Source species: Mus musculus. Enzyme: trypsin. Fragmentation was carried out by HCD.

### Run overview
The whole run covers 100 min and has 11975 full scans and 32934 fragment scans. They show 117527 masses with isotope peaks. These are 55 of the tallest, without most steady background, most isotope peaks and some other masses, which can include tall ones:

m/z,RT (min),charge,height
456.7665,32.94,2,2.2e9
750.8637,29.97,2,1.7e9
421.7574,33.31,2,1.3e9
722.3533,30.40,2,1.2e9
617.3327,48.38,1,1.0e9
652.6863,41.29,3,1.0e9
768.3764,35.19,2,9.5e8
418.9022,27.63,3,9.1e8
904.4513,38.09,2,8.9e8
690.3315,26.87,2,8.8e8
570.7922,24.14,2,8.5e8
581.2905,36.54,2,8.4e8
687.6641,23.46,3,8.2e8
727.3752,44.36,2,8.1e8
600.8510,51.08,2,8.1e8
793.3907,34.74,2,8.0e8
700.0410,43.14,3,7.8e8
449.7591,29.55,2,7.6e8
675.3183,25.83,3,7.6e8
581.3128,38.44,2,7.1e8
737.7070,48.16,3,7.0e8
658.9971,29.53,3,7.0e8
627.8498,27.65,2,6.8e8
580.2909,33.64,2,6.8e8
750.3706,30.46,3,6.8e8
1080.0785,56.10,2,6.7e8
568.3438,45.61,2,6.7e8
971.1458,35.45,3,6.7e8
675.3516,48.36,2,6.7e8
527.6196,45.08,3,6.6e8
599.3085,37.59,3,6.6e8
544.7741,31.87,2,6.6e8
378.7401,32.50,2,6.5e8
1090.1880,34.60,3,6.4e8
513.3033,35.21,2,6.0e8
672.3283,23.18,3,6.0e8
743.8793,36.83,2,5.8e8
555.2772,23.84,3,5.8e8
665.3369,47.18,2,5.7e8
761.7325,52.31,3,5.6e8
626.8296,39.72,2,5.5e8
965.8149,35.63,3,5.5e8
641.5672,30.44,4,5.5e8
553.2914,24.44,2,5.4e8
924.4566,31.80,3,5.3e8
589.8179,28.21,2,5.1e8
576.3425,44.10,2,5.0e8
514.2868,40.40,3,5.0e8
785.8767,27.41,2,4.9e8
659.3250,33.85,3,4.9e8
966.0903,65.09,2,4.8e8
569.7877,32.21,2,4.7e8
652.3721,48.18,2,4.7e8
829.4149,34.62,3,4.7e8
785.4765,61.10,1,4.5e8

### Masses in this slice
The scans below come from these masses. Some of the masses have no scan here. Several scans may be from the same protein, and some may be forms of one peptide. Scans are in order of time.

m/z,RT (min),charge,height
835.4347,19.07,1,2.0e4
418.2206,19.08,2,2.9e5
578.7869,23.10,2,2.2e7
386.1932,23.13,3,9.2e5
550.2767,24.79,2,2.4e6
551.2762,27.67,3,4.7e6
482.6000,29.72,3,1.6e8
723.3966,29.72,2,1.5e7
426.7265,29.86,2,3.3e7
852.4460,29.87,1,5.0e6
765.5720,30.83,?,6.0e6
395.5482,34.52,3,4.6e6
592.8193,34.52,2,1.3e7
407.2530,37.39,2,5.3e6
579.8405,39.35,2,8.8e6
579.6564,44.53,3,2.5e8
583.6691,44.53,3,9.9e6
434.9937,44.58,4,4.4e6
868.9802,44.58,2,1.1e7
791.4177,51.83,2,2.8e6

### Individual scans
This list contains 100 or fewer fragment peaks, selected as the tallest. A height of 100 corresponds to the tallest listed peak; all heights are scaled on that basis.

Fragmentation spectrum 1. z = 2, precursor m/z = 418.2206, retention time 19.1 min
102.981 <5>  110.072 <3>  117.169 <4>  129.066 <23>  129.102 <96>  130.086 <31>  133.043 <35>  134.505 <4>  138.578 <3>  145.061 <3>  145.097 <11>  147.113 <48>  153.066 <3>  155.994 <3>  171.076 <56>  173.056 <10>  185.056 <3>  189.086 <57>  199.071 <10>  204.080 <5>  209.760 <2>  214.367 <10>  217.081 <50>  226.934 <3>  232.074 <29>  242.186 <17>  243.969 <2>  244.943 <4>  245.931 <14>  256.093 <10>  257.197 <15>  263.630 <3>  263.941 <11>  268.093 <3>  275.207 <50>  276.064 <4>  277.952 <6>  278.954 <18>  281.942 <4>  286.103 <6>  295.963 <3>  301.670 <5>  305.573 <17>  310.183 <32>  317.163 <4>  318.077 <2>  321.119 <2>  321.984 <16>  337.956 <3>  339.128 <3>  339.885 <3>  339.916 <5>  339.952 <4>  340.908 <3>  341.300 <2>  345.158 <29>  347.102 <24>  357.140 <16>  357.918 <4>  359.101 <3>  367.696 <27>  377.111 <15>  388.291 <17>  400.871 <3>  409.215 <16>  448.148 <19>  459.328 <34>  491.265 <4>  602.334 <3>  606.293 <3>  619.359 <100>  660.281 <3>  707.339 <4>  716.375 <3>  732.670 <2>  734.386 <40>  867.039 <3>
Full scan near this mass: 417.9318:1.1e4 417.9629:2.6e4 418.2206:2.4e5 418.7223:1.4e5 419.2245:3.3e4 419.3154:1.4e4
Peptide candidates:
- TDC(cam)AIKK (prob. 99%)
Source protein: Collagen alpha-1(VI) chain (Col6a1, Q04857)
Fragment assignments: {"y1-H2O": 129.102, "y1-NH3": 130.086, "imm(C(cam))": 133.043, "y1": 147.113, "a2": 189.086, "b2-H2O": 199.071, "C(cam)A-CO internal": 204.080, "b2": 217.081, "C(cam)A internal": 232.074, "IK internal": 242.186, "y2-H2O": 257.197, "y2": 275.207, "DC(cam) internal": 276.064, "y5-NH3++": 301.670, "y5++": 310.183, "C(cam)AI internal": 345.158, "DC(cam)A internal": 347.102, "b3-H2O": 359.101, "y6++": 367.696, "b3": 377.111, "y3": 388.291, "parent-H2O++": 409.215, "b4": 448.148, "y4": 459.328, "y5-NH3": 602.334, "y5": 619.359, "y6-H2O": 716.375, "y6": 734.386}

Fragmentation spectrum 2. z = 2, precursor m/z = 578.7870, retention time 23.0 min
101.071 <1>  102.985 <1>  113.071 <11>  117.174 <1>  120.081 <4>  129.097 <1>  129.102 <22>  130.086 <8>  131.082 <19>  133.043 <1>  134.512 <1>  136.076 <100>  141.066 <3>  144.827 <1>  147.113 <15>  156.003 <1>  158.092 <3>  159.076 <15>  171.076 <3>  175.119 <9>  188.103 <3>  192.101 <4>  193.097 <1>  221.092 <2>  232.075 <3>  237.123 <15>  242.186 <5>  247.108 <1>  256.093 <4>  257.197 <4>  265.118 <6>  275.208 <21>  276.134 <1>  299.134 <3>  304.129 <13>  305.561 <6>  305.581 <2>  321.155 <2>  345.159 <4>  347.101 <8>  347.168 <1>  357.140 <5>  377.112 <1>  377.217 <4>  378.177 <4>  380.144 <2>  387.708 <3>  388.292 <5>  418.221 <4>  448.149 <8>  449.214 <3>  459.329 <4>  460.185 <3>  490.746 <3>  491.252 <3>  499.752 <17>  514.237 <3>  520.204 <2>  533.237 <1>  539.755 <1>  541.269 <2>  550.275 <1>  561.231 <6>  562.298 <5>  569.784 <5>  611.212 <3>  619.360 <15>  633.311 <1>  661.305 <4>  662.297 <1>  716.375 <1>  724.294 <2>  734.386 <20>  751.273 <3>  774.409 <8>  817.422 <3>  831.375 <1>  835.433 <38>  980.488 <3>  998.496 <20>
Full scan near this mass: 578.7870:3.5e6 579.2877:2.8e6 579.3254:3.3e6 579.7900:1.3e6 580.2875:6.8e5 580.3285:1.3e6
Relative to scan 1, the neutral mass is about 321.13 Da heavier. Recurring here: that scan's y1, y2, y3, y4, y5 and y6.
Peptide candidates:
- GTYTDC(cam)AIKK (prob. 99%)
Source protein: Collagen alpha-1(VI) chain (Col6a1, Q04857)
Fragment assignments: {"y1-H2O": 129.102, "y1-NH3": 130.086, "a2": 131.082, "imm(C(cam))": 133.043, "imm(Y)": 136.076, "b2-H2O": 141.066, "y1": 147.113, "b2": 159.076, "C(cam)A internal": 232.075, "TY-CO internal": 237.123, "IK internal": 242.186, "TY-H2O internal": 247.108, "y2-H2O": 257.197, "TY internal": 265.118, "y2": 275.208, "b3-H2O": 304.129, "C(cam)AI internal": 345.159, "DC(cam)A internal": 347.101, "TDC(cam) internal": 377.112, "YTD internal": 380.144, "y3": 388.292, "y7++": 418.221, "TDC(cam)A internal": 448.149, "y4": 459.329, "DC(cam)AI internal": 460.185, "y8-H2O++": 490.746, "y8-H2O++ 13C": 491.252, "y8++": 499.752, "b5-H2O": 520.204, "y9-H2O++": 541.269, "y9++": 550.275, "parent-H2O++": 569.784, "y5": 619.360, "y6-H2O": 716.375, "y6": 734.386, "b7-H2O": 751.273, "y7-H2O": 817.422, "y7": 835.433, "y8-H2O": 980.488, "y8": 998.496}

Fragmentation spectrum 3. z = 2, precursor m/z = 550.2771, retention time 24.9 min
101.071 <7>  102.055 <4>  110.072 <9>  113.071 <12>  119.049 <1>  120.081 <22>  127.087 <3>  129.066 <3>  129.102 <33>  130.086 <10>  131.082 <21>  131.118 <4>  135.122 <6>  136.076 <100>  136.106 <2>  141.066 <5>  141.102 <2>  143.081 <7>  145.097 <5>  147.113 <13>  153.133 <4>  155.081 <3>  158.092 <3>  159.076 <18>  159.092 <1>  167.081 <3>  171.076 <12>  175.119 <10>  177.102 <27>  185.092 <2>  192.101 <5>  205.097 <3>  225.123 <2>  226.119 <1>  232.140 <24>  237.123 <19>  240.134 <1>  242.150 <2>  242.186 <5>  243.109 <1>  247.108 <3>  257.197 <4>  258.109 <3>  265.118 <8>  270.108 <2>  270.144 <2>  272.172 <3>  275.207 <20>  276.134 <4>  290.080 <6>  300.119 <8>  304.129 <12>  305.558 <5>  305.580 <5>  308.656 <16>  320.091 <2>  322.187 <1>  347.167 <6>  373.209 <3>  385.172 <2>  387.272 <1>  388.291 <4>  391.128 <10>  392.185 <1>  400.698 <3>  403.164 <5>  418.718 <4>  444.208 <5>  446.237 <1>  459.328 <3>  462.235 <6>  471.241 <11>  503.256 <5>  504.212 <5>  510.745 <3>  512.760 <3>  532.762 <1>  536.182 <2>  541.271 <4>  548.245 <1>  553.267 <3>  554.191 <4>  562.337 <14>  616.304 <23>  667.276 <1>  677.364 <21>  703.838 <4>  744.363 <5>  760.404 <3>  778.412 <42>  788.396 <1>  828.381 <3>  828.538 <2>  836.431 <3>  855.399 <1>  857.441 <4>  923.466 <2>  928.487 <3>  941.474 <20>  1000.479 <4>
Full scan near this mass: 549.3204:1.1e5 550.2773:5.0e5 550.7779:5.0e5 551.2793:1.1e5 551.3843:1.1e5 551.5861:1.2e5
Against scan 2, the neutral mass is about 57.02 Da lighter. Shared peaks include scan 2's b2, y1, y2, y3 and y4. Shifted by that mass, divided by the ion's charge: scan 2's y5 to 562.337, y6 to 677.364, y7 to 778.412, y8 to 941.474, y8++ to 471.241.
Peptide candidates:
- GTYTDCAIKK (prob. 99%)
Source protein: Collagen alpha-1(VI) chain (Col6a1, Q04857)
Fragment assignments: {"y1-H2O": 129.102, "y1-NH3": 130.086, "a2": 131.082, "imm(Y)": 136.076, "b2-H2O": 141.066, "y1": 147.113, "b2": 159.076, "TY-CO internal": 237.123, "IK internal": 242.186, "TY-H2O internal": 247.108, "y2-H2O": 257.197, "TY internal": 265.118, "y2": 275.207, "DCA internal": 290.080, "b3-H2O": 304.129, "TDC internal": 320.091, "y3": 388.291, "TDCA internal": 391.128, "DCAI internal": 403.164, "y4": 459.328, "y8-H2O++": 462.235, "y8++": 471.241, "y9-H2O++": 512.760, "parent-H2O++": 541.271, "y5": 562.337, "y6": 677.364, "y7-H2O": 760.404, "y7": 778.412, "y8-H2O": 923.466, "y8": 941.474}

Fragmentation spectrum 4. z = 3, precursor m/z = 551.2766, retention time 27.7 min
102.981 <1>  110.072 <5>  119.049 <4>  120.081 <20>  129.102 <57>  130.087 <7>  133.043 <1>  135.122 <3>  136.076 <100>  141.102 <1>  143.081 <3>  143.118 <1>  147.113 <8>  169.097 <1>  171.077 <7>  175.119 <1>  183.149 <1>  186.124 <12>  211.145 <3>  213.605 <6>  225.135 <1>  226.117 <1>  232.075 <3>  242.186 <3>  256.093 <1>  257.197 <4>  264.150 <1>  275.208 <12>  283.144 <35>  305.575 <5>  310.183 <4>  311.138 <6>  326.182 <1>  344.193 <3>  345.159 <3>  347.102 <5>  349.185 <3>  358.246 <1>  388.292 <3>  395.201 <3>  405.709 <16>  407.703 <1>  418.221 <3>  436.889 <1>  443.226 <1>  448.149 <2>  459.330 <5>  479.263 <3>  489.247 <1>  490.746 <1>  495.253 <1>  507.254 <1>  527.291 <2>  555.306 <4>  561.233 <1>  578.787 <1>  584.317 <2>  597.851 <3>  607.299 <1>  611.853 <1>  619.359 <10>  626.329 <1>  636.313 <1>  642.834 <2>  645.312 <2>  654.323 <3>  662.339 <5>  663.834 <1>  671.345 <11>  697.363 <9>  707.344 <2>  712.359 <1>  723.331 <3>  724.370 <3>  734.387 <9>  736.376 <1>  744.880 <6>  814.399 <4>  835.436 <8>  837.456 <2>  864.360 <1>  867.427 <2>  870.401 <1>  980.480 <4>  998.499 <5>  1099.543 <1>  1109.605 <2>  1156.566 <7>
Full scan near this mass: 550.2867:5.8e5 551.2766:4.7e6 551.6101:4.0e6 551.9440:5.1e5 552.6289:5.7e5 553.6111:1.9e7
Compared with scan 2, this peptide measures about 495.25 Da heavier. The peaks in common include that scan's y2, y3, y4, y5, y6, y7, y7++ and y8. Moved by the same mass: scan 2's b2 to 654.323 (b6 here).
Peptide candidates:
- YFGKGTYTDC(cam)AIKK (prob. 99%)
Source protein: Collagen alpha-1(VI) chain (Col6a1, Q04857)
Fragment assignments: {"imm(F)": 120.081, "y1-H2O": 129.102, "y1-NH3": 130.087, "imm(C(cam))": 133.043, "imm(Y)": 136.076, "y1": 147.113, "GK internal": 186.124, "C(cam)A internal": 232.075, "IK internal": 242.186, "y2-H2O": 257.197, "y2": 275.208, "a2": 283.144, "y5++": 310.183, "b2": 311.138, "GKGT internal": 344.193, "C(cam)AI internal": 345.159, "DC(cam)A internal": 347.102, "y3": 388.292, "y7++": 418.221, "TDC(cam)A internal": 448.149, "y4": 459.330, "y8-H2O++": 490.746, "y10++": 578.787, "y5": 619.359, "a6": 626.329, "b6-H2O": 636.313, "y11++": 642.834, "b6": 654.323, "y12-H2O++": 662.339, "y12++": 671.345, "y6": 734.387, "y13++": 744.880, "y7": 835.436, "y8-H2O": 980.480, "y8": 998.499, "y9": 1099.543, "y10": 1156.566}

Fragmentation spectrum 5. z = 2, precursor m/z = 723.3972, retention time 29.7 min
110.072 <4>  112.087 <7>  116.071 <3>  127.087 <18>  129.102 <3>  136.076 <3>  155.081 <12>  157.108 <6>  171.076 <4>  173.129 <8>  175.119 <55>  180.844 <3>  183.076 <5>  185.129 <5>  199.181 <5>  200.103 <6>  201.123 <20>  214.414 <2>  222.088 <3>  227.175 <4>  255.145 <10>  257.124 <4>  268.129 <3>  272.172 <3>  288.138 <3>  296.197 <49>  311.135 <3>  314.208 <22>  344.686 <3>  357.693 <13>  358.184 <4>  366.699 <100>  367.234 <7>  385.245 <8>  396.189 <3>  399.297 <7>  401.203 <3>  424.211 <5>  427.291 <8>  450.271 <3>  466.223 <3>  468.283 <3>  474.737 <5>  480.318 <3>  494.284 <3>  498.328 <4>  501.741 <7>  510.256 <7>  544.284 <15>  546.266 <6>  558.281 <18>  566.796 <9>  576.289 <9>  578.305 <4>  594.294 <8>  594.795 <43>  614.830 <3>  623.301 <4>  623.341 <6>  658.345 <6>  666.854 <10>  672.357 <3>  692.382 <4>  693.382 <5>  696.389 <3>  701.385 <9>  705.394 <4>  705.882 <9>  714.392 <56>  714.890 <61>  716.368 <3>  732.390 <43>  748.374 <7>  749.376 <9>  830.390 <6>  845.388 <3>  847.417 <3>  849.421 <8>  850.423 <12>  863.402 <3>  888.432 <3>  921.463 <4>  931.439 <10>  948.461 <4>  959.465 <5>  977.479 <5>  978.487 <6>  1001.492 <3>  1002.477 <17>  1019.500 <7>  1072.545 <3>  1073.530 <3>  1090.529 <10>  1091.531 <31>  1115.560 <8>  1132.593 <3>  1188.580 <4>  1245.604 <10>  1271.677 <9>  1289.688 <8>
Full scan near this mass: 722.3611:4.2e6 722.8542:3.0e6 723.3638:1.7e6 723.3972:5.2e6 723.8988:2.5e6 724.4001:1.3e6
Peptide candidates:
- LSIIATDHTYRR (prob. 99%)
Source protein: Collagen alpha-1(VI) chain (Col6a1, Q04857)
Fragment assignments: {"imm(H)": 110.072, "imm(R-NH3)": 112.087, "imm(Y)": 136.076, "y1-H2O": 157.108, "a2": 173.129, "y1": 175.119, "IA internal": 185.129, "II-CO internal": 199.181, "b2": 201.123, "II internal": 227.175, "b3-H2O": 296.197, "b3": 314.208, "SIIA internal": 385.245, "a4": 399.297, "IATD internal": 401.203, "y6++": 424.211, "b4": 427.291, "y7-NH3++": 466.223, "y7++": 474.737, "b5-H2O": 480.318, "y3": 494.284, "b5": 498.328, "y8-NH3++": 501.741, "y8++": 510.256, "HTYR internal": 558.281, "y9++": 566.796, "y4-NH3": 578.305, "y10-NH3++": 614.830, "y10++": 623.341, "y11-NH3++": 658.345, "y11++": 666.854, "b7-H2O": 696.389, "parent-NH3++": 714.890, "y5": 732.390, "y6-NH3": 830.390, "y6": 847.417, "y7-NH3": 931.439, "y7": 948.461, "y8-H2O": 1001.492, "y8-NH3": 1002.477, "y8": 1019.500, "y9": 1132.593, "b11": 1271.677}

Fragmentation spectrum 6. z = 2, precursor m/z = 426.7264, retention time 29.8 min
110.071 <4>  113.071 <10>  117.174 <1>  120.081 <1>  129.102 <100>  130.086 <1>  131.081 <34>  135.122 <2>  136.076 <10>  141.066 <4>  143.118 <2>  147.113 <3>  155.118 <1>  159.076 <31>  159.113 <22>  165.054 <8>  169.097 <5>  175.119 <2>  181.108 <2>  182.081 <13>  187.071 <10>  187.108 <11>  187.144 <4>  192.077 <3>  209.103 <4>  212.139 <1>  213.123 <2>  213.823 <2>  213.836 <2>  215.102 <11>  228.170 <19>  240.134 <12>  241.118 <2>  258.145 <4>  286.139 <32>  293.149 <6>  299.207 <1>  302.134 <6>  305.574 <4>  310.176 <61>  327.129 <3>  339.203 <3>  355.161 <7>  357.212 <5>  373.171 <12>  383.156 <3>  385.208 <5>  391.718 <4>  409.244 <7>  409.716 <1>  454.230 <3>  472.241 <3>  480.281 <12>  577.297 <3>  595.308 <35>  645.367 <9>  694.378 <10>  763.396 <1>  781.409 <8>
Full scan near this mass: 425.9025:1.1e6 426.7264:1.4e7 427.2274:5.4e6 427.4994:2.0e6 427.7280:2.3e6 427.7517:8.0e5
Peptide candidates:
- ASVDAVKY (prob. 99%)
Source protein: Collagen alpha-1(VI) chain (Col6a1, Q04857)
Fragment assignments: {"a2": 131.081, "imm(Y)": 136.076, "b2-H2O": 141.066, "b2": 159.076, "SV-CO internal": 159.113, "SV-H2O internal": 169.097, "y1": 182.081, "DA internal": 187.071, "SV internal": 187.108, "VD internal": 215.102, "VK internal": 228.170, "b3-H2O": 240.134, "b3": 258.145, "VDA internal": 286.139, "y2-NH3": 293.149, "AVK internal": 299.207, "SVD internal": 302.134, "y2": 310.176, "b4-H2O": 355.161, "b4": 373.171, "VDAV internal": 385.208, "y3": 409.244, "y4": 480.281, "y5-H2O": 577.297, "y5": 595.308, "y6": 694.378, "y7-H2O": 763.396, "y7": 781.409}

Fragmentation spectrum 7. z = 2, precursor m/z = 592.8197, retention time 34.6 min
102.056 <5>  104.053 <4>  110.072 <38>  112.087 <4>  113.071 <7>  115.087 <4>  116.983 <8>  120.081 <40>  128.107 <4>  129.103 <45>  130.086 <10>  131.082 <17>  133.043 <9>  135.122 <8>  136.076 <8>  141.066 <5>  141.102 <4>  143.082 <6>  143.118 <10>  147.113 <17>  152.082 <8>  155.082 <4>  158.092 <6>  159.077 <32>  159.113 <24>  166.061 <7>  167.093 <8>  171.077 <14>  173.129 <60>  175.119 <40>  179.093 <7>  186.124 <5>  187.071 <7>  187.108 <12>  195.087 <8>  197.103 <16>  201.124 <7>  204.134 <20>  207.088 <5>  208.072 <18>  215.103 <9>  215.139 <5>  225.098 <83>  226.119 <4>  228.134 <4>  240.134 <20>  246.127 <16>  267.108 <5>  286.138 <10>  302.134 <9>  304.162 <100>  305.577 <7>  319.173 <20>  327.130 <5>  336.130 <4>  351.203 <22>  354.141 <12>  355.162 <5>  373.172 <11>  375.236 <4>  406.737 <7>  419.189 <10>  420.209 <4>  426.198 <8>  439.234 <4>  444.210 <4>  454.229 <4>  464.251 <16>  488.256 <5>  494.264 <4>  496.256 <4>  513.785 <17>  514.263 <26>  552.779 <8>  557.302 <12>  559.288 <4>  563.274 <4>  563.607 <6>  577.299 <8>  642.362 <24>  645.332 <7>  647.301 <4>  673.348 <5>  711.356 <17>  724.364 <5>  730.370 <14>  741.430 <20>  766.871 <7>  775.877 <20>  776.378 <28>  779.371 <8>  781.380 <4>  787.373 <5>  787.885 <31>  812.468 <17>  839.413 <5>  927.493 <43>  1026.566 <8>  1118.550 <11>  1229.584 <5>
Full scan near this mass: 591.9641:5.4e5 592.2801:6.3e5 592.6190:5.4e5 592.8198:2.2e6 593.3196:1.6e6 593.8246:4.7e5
Against scan 6, the neutral mass is about 332.19 Da heavier. Recurring here: that scan's b2 and b4. Moved by the same mass: scan 6's y1 to 514.263 (y4 here), y2 to 642.362 (y5 here), y3 to 741.430 (y6 here), y4 to 812.468 (y7 here), y5 to 927.493 (y8 here).
Peptide candidates:
- ASVDAVKYFGK (prob. 99%)
Source protein: Collagen alpha-1(VI) chain (Col6a1, Q04857)
Fragment assignments: {"imm(F)": 120.081, "y1-H2O": 129.103, "y1-NH3": 130.086, "a2": 131.082, "imm(Y)": 136.076, "b2-H2O": 141.066, "y1": 147.113, "b2": 159.077, "y2-H2O": 186.124, "y2-NH3": 187.108, "y2": 204.134, "b3-H2O": 240.134, "VDA internal": 286.138, "SVD internal": 302.134, "y3": 351.203, "b4-H2O": 355.162, "b4": 373.172, "y7++": 406.737, "b5-H2O": 426.198, "KYF internal": 439.234, "b5": 444.210, "y8++": 464.251, "y4-H2O": 496.256, "y9++": 513.785, "y4": 514.263, "y10++": 557.302, "y5": 642.362, "y6": 741.430, "y7": 812.468, "y8": 927.493, "y9": 1026.566}

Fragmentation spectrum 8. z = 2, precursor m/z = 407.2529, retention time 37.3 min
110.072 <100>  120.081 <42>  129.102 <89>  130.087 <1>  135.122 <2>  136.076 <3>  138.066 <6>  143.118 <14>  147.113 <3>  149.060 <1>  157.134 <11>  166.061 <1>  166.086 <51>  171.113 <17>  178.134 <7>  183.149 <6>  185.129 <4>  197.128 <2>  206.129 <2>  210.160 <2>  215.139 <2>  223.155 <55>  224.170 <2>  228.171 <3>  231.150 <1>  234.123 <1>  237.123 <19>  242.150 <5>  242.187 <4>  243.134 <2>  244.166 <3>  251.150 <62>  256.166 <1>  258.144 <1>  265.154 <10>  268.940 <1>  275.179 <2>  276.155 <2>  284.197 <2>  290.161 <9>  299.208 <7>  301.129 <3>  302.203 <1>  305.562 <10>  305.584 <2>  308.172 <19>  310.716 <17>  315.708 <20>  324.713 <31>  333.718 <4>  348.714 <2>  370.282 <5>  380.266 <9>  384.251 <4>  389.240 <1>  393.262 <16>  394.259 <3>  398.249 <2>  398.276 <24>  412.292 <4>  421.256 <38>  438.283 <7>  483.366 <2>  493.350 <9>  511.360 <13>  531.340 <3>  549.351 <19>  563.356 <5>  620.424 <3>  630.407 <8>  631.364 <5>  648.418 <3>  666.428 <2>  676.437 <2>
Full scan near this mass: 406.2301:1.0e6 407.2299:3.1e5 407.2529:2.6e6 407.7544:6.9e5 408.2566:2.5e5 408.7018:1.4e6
Peptide candidates:
- HLGIKVF (prob. 98%)
Source protein: Collagen alpha-1(VI) chain (Col6a1, Q04857)
Fragment assignments: {"imm(H)": 110.072, "imm(F)": 120.081, "LG-CO internal": 143.118, "y1": 166.086, "LG internal": 171.113, "a2": 223.155, "KV internal": 228.171, "IK internal": 242.187, "b2": 251.150, "y2": 265.154, "b5++": 275.179, "LGI internal": 284.197, "b3-H2O": 290.161, "GIK internal": 299.208, "b3": 308.172, "b6-H2O++": 315.708, "b6++": 324.713, "a4": 393.262, "parent-H2O++": 398.249, "GIKV internal": 398.276, "LGIK internal": 412.292, "b4": 421.256, "b5-H2O": 531.340, "b5": 549.351, "y5": 563.356, "a6": 620.424, "b6-H2O": 630.407, "b6": 648.418, "y6": 676.437}

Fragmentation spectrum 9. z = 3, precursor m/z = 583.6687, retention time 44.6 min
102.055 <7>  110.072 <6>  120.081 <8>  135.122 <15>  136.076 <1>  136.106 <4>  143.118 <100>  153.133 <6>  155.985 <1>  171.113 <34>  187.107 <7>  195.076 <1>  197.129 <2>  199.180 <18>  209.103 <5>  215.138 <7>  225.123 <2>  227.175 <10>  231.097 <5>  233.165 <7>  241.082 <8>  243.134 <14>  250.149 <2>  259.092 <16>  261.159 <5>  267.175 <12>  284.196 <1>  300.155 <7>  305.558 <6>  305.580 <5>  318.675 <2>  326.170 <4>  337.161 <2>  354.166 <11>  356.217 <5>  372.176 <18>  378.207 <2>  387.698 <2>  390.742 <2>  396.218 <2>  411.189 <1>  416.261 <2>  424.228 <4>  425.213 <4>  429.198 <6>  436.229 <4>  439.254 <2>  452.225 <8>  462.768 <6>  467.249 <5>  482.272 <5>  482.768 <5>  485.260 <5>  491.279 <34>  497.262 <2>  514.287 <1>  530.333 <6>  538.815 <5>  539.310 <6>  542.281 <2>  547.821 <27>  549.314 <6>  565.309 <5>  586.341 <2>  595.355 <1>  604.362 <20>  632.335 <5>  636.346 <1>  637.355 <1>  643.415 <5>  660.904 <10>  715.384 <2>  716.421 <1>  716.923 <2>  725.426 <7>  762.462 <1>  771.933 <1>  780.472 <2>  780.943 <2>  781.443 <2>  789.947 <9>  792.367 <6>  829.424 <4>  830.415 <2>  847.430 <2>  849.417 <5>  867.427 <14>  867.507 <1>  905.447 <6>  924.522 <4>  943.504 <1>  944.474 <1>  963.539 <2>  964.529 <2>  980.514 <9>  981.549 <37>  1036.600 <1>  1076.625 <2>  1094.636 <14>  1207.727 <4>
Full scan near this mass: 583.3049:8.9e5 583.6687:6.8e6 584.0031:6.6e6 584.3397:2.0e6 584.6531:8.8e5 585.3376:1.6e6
Peptide candidates:
- GLEELLIGGSHLK(+6)ENK(+6) (prob. 99%)
Source protein: Collagen alpha-1(VI) chain (Col6a1, Q04857)
Fragment assignments: {"imm(E)": 102.055, "imm(H)": 110.072, "y1-H2O": 135.122, "y1-NH3": 136.106, "a2": 143.118, "y1": 153.133, "b2": 171.113, "LL-CO internal": 199.180, "LE-CO internal": 215.138, "LE-H2O internal": 225.123, "LL internal": 227.175, "EE-CO internal": 231.097, "EE-H2O internal": 241.082, "LE internal": 243.134, "y2-NH3": 250.149, "EE internal": 259.092, "y2": 267.175, "LIG internal": 284.196, "b3": 300.155, "LEE-H2O internal": 354.166, "ELL internal": 356.217, "LEE internal": 372.176, "y3-H2O": 378.207, "y6++": 390.742, "y3": 396.218, "b4-H2O": 411.189, "b4": 429.198, "y8++": 462.768, "y9-H2O++": 482.272, "y9-NH3++": 482.768, "LEEL internal": 485.260, "y9++": 491.279, "a5": 514.287, "y4": 530.333, "y10-H2O++": 538.815, "y10-NH3++": 539.310, "b5": 542.281, "y10++": 547.821, "y11-H2O++": 595.355, "y11++": 604.362, "b6-H2O": 637.355, "y5": 643.415, "y12++": 660.904, "y13-H2O++": 716.421, "y13-H2O++ 13C": 716.923, "y13++": 725.426, "y6-H2O": 762.462, "y6": 780.472, "y14-H2O++": 780.943, "y14-H2O++ 13C": 781.443, "y14++": 789.947, "y7": 867.507, "y8": 924.522, "y9-H2O": 963.539, "y9-NH3": 964.529, "y9": 981.549, "y10-H2O": 1076.625, "y10": 1094.636, "y11": 1207.727}

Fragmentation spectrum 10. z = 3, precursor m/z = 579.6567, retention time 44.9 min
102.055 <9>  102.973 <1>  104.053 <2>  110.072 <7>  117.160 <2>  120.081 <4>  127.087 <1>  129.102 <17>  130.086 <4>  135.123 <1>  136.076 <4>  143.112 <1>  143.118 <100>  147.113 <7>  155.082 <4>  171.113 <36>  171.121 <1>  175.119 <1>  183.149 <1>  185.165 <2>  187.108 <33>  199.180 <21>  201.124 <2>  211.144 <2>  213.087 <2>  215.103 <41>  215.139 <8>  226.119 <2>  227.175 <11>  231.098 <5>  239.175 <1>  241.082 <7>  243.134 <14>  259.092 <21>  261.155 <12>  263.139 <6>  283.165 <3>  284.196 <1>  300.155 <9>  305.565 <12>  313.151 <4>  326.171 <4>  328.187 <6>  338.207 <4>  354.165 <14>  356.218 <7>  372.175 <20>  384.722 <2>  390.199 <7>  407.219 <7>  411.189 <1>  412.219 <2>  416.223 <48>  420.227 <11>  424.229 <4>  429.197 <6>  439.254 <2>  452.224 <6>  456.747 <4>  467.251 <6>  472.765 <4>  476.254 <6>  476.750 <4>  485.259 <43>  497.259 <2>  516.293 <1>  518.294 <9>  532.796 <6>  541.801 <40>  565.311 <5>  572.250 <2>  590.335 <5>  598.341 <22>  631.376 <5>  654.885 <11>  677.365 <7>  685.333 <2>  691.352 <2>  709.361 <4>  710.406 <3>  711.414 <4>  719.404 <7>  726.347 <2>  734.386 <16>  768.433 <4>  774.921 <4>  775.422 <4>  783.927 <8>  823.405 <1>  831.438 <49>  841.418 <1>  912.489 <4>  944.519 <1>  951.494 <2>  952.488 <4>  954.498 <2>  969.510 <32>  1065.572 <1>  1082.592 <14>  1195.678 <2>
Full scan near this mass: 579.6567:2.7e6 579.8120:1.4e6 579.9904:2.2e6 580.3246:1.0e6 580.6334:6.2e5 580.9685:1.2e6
Compared with scan 9, this peptide measures about 12.04 Da lighter. Recurring here: that scan's b2, b3 and b4. Shifted by that mass, divided by the ion's charge: scan 9's y4 to 518.294, y5 to 631.376, y6 to 768.433, y6++ to 384.722, y8 to 912.489.
Peptide candidates:
- GLEELLIGGSHLKENK (prob. 99%)
Source protein: Collagen alpha-1(VI) chain (Col6a1, Q04857)
Fragment assignments: {"imm(E)": 102.055, "imm(H)": 110.072, "y1-H2O": 129.102, "y1-NH3": 130.086, "a2": 143.118, "y1": 147.113, "b2": 171.113, "LL-CO internal": 199.180, "LE-CO internal": 215.139, "LL internal": 227.175, "EE-CO internal": 231.098, "EE-H2O internal": 241.082, "LE internal": 243.134, "EE internal": 259.092, "y2": 261.155, "LIG internal": 284.196, "b3": 300.155, "ELL-H2O internal": 338.207, "LEE-H2O internal": 354.165, "ELL internal": 356.218, "LEE internal": 372.175, "y6++": 384.722, "y3": 390.199, "b4-H2O": 411.189, "b4": 429.197, "y8++": 456.747, "y9-H2O++": 476.254, "y9-NH3++": 476.750, "y9++": 485.259, "y4": 518.294, "y10-H2O++": 532.796, "y10++": 541.801, "y11++": 598.341, "y5": 631.376, "y12++": 654.885, "y13-H2O++": 710.406, "y13++": 719.404, "y6": 768.433, "y14-H2O++": 774.921, "y14-H2O++ 13C": 775.422, "y14++": 783.927, "y8": 912.489, "y9-H2O": 951.494, "y9-NH3": 952.488, "y10-NH3": 1065.572, "y10": 1082.592, "y11": 1195.678}

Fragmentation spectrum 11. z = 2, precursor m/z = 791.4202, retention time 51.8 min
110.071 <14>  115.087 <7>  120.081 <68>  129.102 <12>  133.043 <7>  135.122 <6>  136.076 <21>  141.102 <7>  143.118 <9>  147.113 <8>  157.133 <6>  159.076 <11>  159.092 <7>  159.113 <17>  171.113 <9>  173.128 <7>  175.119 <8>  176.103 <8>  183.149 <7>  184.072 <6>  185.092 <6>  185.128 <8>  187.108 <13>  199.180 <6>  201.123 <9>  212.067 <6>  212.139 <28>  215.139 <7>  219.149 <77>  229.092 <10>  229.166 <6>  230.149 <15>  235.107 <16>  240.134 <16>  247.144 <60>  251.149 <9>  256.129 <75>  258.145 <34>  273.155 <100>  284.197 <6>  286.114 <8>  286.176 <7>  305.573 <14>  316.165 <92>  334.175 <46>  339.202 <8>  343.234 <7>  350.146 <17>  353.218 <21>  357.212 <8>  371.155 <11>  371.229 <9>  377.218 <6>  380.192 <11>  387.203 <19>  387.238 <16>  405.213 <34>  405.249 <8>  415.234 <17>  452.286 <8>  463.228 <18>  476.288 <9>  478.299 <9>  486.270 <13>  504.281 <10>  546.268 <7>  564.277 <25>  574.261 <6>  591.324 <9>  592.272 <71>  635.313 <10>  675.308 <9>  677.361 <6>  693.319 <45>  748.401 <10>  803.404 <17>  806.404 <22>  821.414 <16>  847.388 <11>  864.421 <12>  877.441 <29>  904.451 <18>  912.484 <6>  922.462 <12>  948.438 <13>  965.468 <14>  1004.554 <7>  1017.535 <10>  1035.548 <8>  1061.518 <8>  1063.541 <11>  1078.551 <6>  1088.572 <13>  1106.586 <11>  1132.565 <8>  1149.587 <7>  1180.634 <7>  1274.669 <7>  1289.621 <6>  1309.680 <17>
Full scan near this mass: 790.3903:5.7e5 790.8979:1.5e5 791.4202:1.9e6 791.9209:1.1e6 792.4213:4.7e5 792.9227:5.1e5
Peptide candidates:
- VFSVAITPDHLEPR(cit) (prob. 90%)
Source protein: Collagen alpha-1(VI) chain (Col6a1, Q04857)
Fragment assignments: {"imm(H)": 110.071, "imm(F)": 120.081, "VA-CO internal": 143.118, "AI-CO internal": 157.133, "y1-NH3": 159.076, "SV-CO internal": 159.113, "VA internal": 171.113, "y1": 176.103, "AI internal": 185.128, "SV internal": 187.108, "IT internal": 215.139, "a2": 219.149, "FS internal": 235.107, "SVA-H2O internal": 240.134, "b2": 247.144, "HL internal": 251.149, "y2-NH3": 256.129, "SVA internal": 258.145, "y2": 273.155, "VAI internal": 284.197, "AIT internal": 286.176, "b3-H2O": 316.165, "b3": 334.175, "PDH internal": 350.146, "SVAI internal": 371.229, "HLE internal": 380.192, "FSVA internal": 405.213, "b4-H2O": 415.234, "PDHL internal": 463.228, "a5": 476.288, "b5-H2O": 486.270, "b5": 504.281, "PDHLE internal": 592.272, "y5-NH3": 635.313, "y7-NH3": 847.388, "y7": 864.421, "b9-H2O": 912.484, "y8-NH3": 948.438, "y8": 965.468, "y9-NH3": 1061.518, "y9": 1078.551, "y10-NH3": 1132.565, "y10": 1149.587, "b11": 1180.634, "b12": 1309.680}

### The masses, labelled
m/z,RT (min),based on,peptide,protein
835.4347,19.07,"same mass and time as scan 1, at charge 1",TDC(cam)AIKK,Col6a1
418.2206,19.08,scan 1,TDC(cam)AIKK,Col6a1
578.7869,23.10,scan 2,GTYTDC(cam)AIKK,Col6a1
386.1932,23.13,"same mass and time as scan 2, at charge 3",GTYTDC(cam)AIKK,Col6a1
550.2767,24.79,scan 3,GTYTDCAIKK,Col6a1
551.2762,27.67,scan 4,YFGKGTYTDC(cam)AIKK,Col6a1
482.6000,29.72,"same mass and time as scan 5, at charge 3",LSIIATDHTYRR,Col6a1
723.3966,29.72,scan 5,LSIIATDHTYRR,Col6a1
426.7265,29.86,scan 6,ASVDAVKY,Col6a1
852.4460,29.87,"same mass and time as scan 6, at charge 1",ASVDAVKY,Col6a1
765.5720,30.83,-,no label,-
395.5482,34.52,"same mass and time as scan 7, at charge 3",ASVDAVKYFGK,Col6a1
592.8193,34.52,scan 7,ASVDAVKYFGK,Col6a1
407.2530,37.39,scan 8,HLGIKVF,Col6a1
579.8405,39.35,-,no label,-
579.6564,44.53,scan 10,GLEELLIGGSHLKENK,Col6a1
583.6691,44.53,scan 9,GLEELLIGGSHLK(+6)ENK(+6),Col6a1
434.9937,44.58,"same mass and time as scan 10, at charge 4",GLEELLIGGSHLKENK,Col6a1
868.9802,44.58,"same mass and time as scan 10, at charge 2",GLEELLIGGSHLKENK,Col6a1
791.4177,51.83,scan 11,VFSVAITPDHLEPR(cit),Col6a1

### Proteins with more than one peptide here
- Scans 1, 2, 3, 4, 5, 6, 7, 8, 9, 10 and 11: 9 peptides of Collagen alpha-1(VI) chain (Col6a1, Q04857). These scans cover residues 114-150 and 180-210 of its 1025 residues.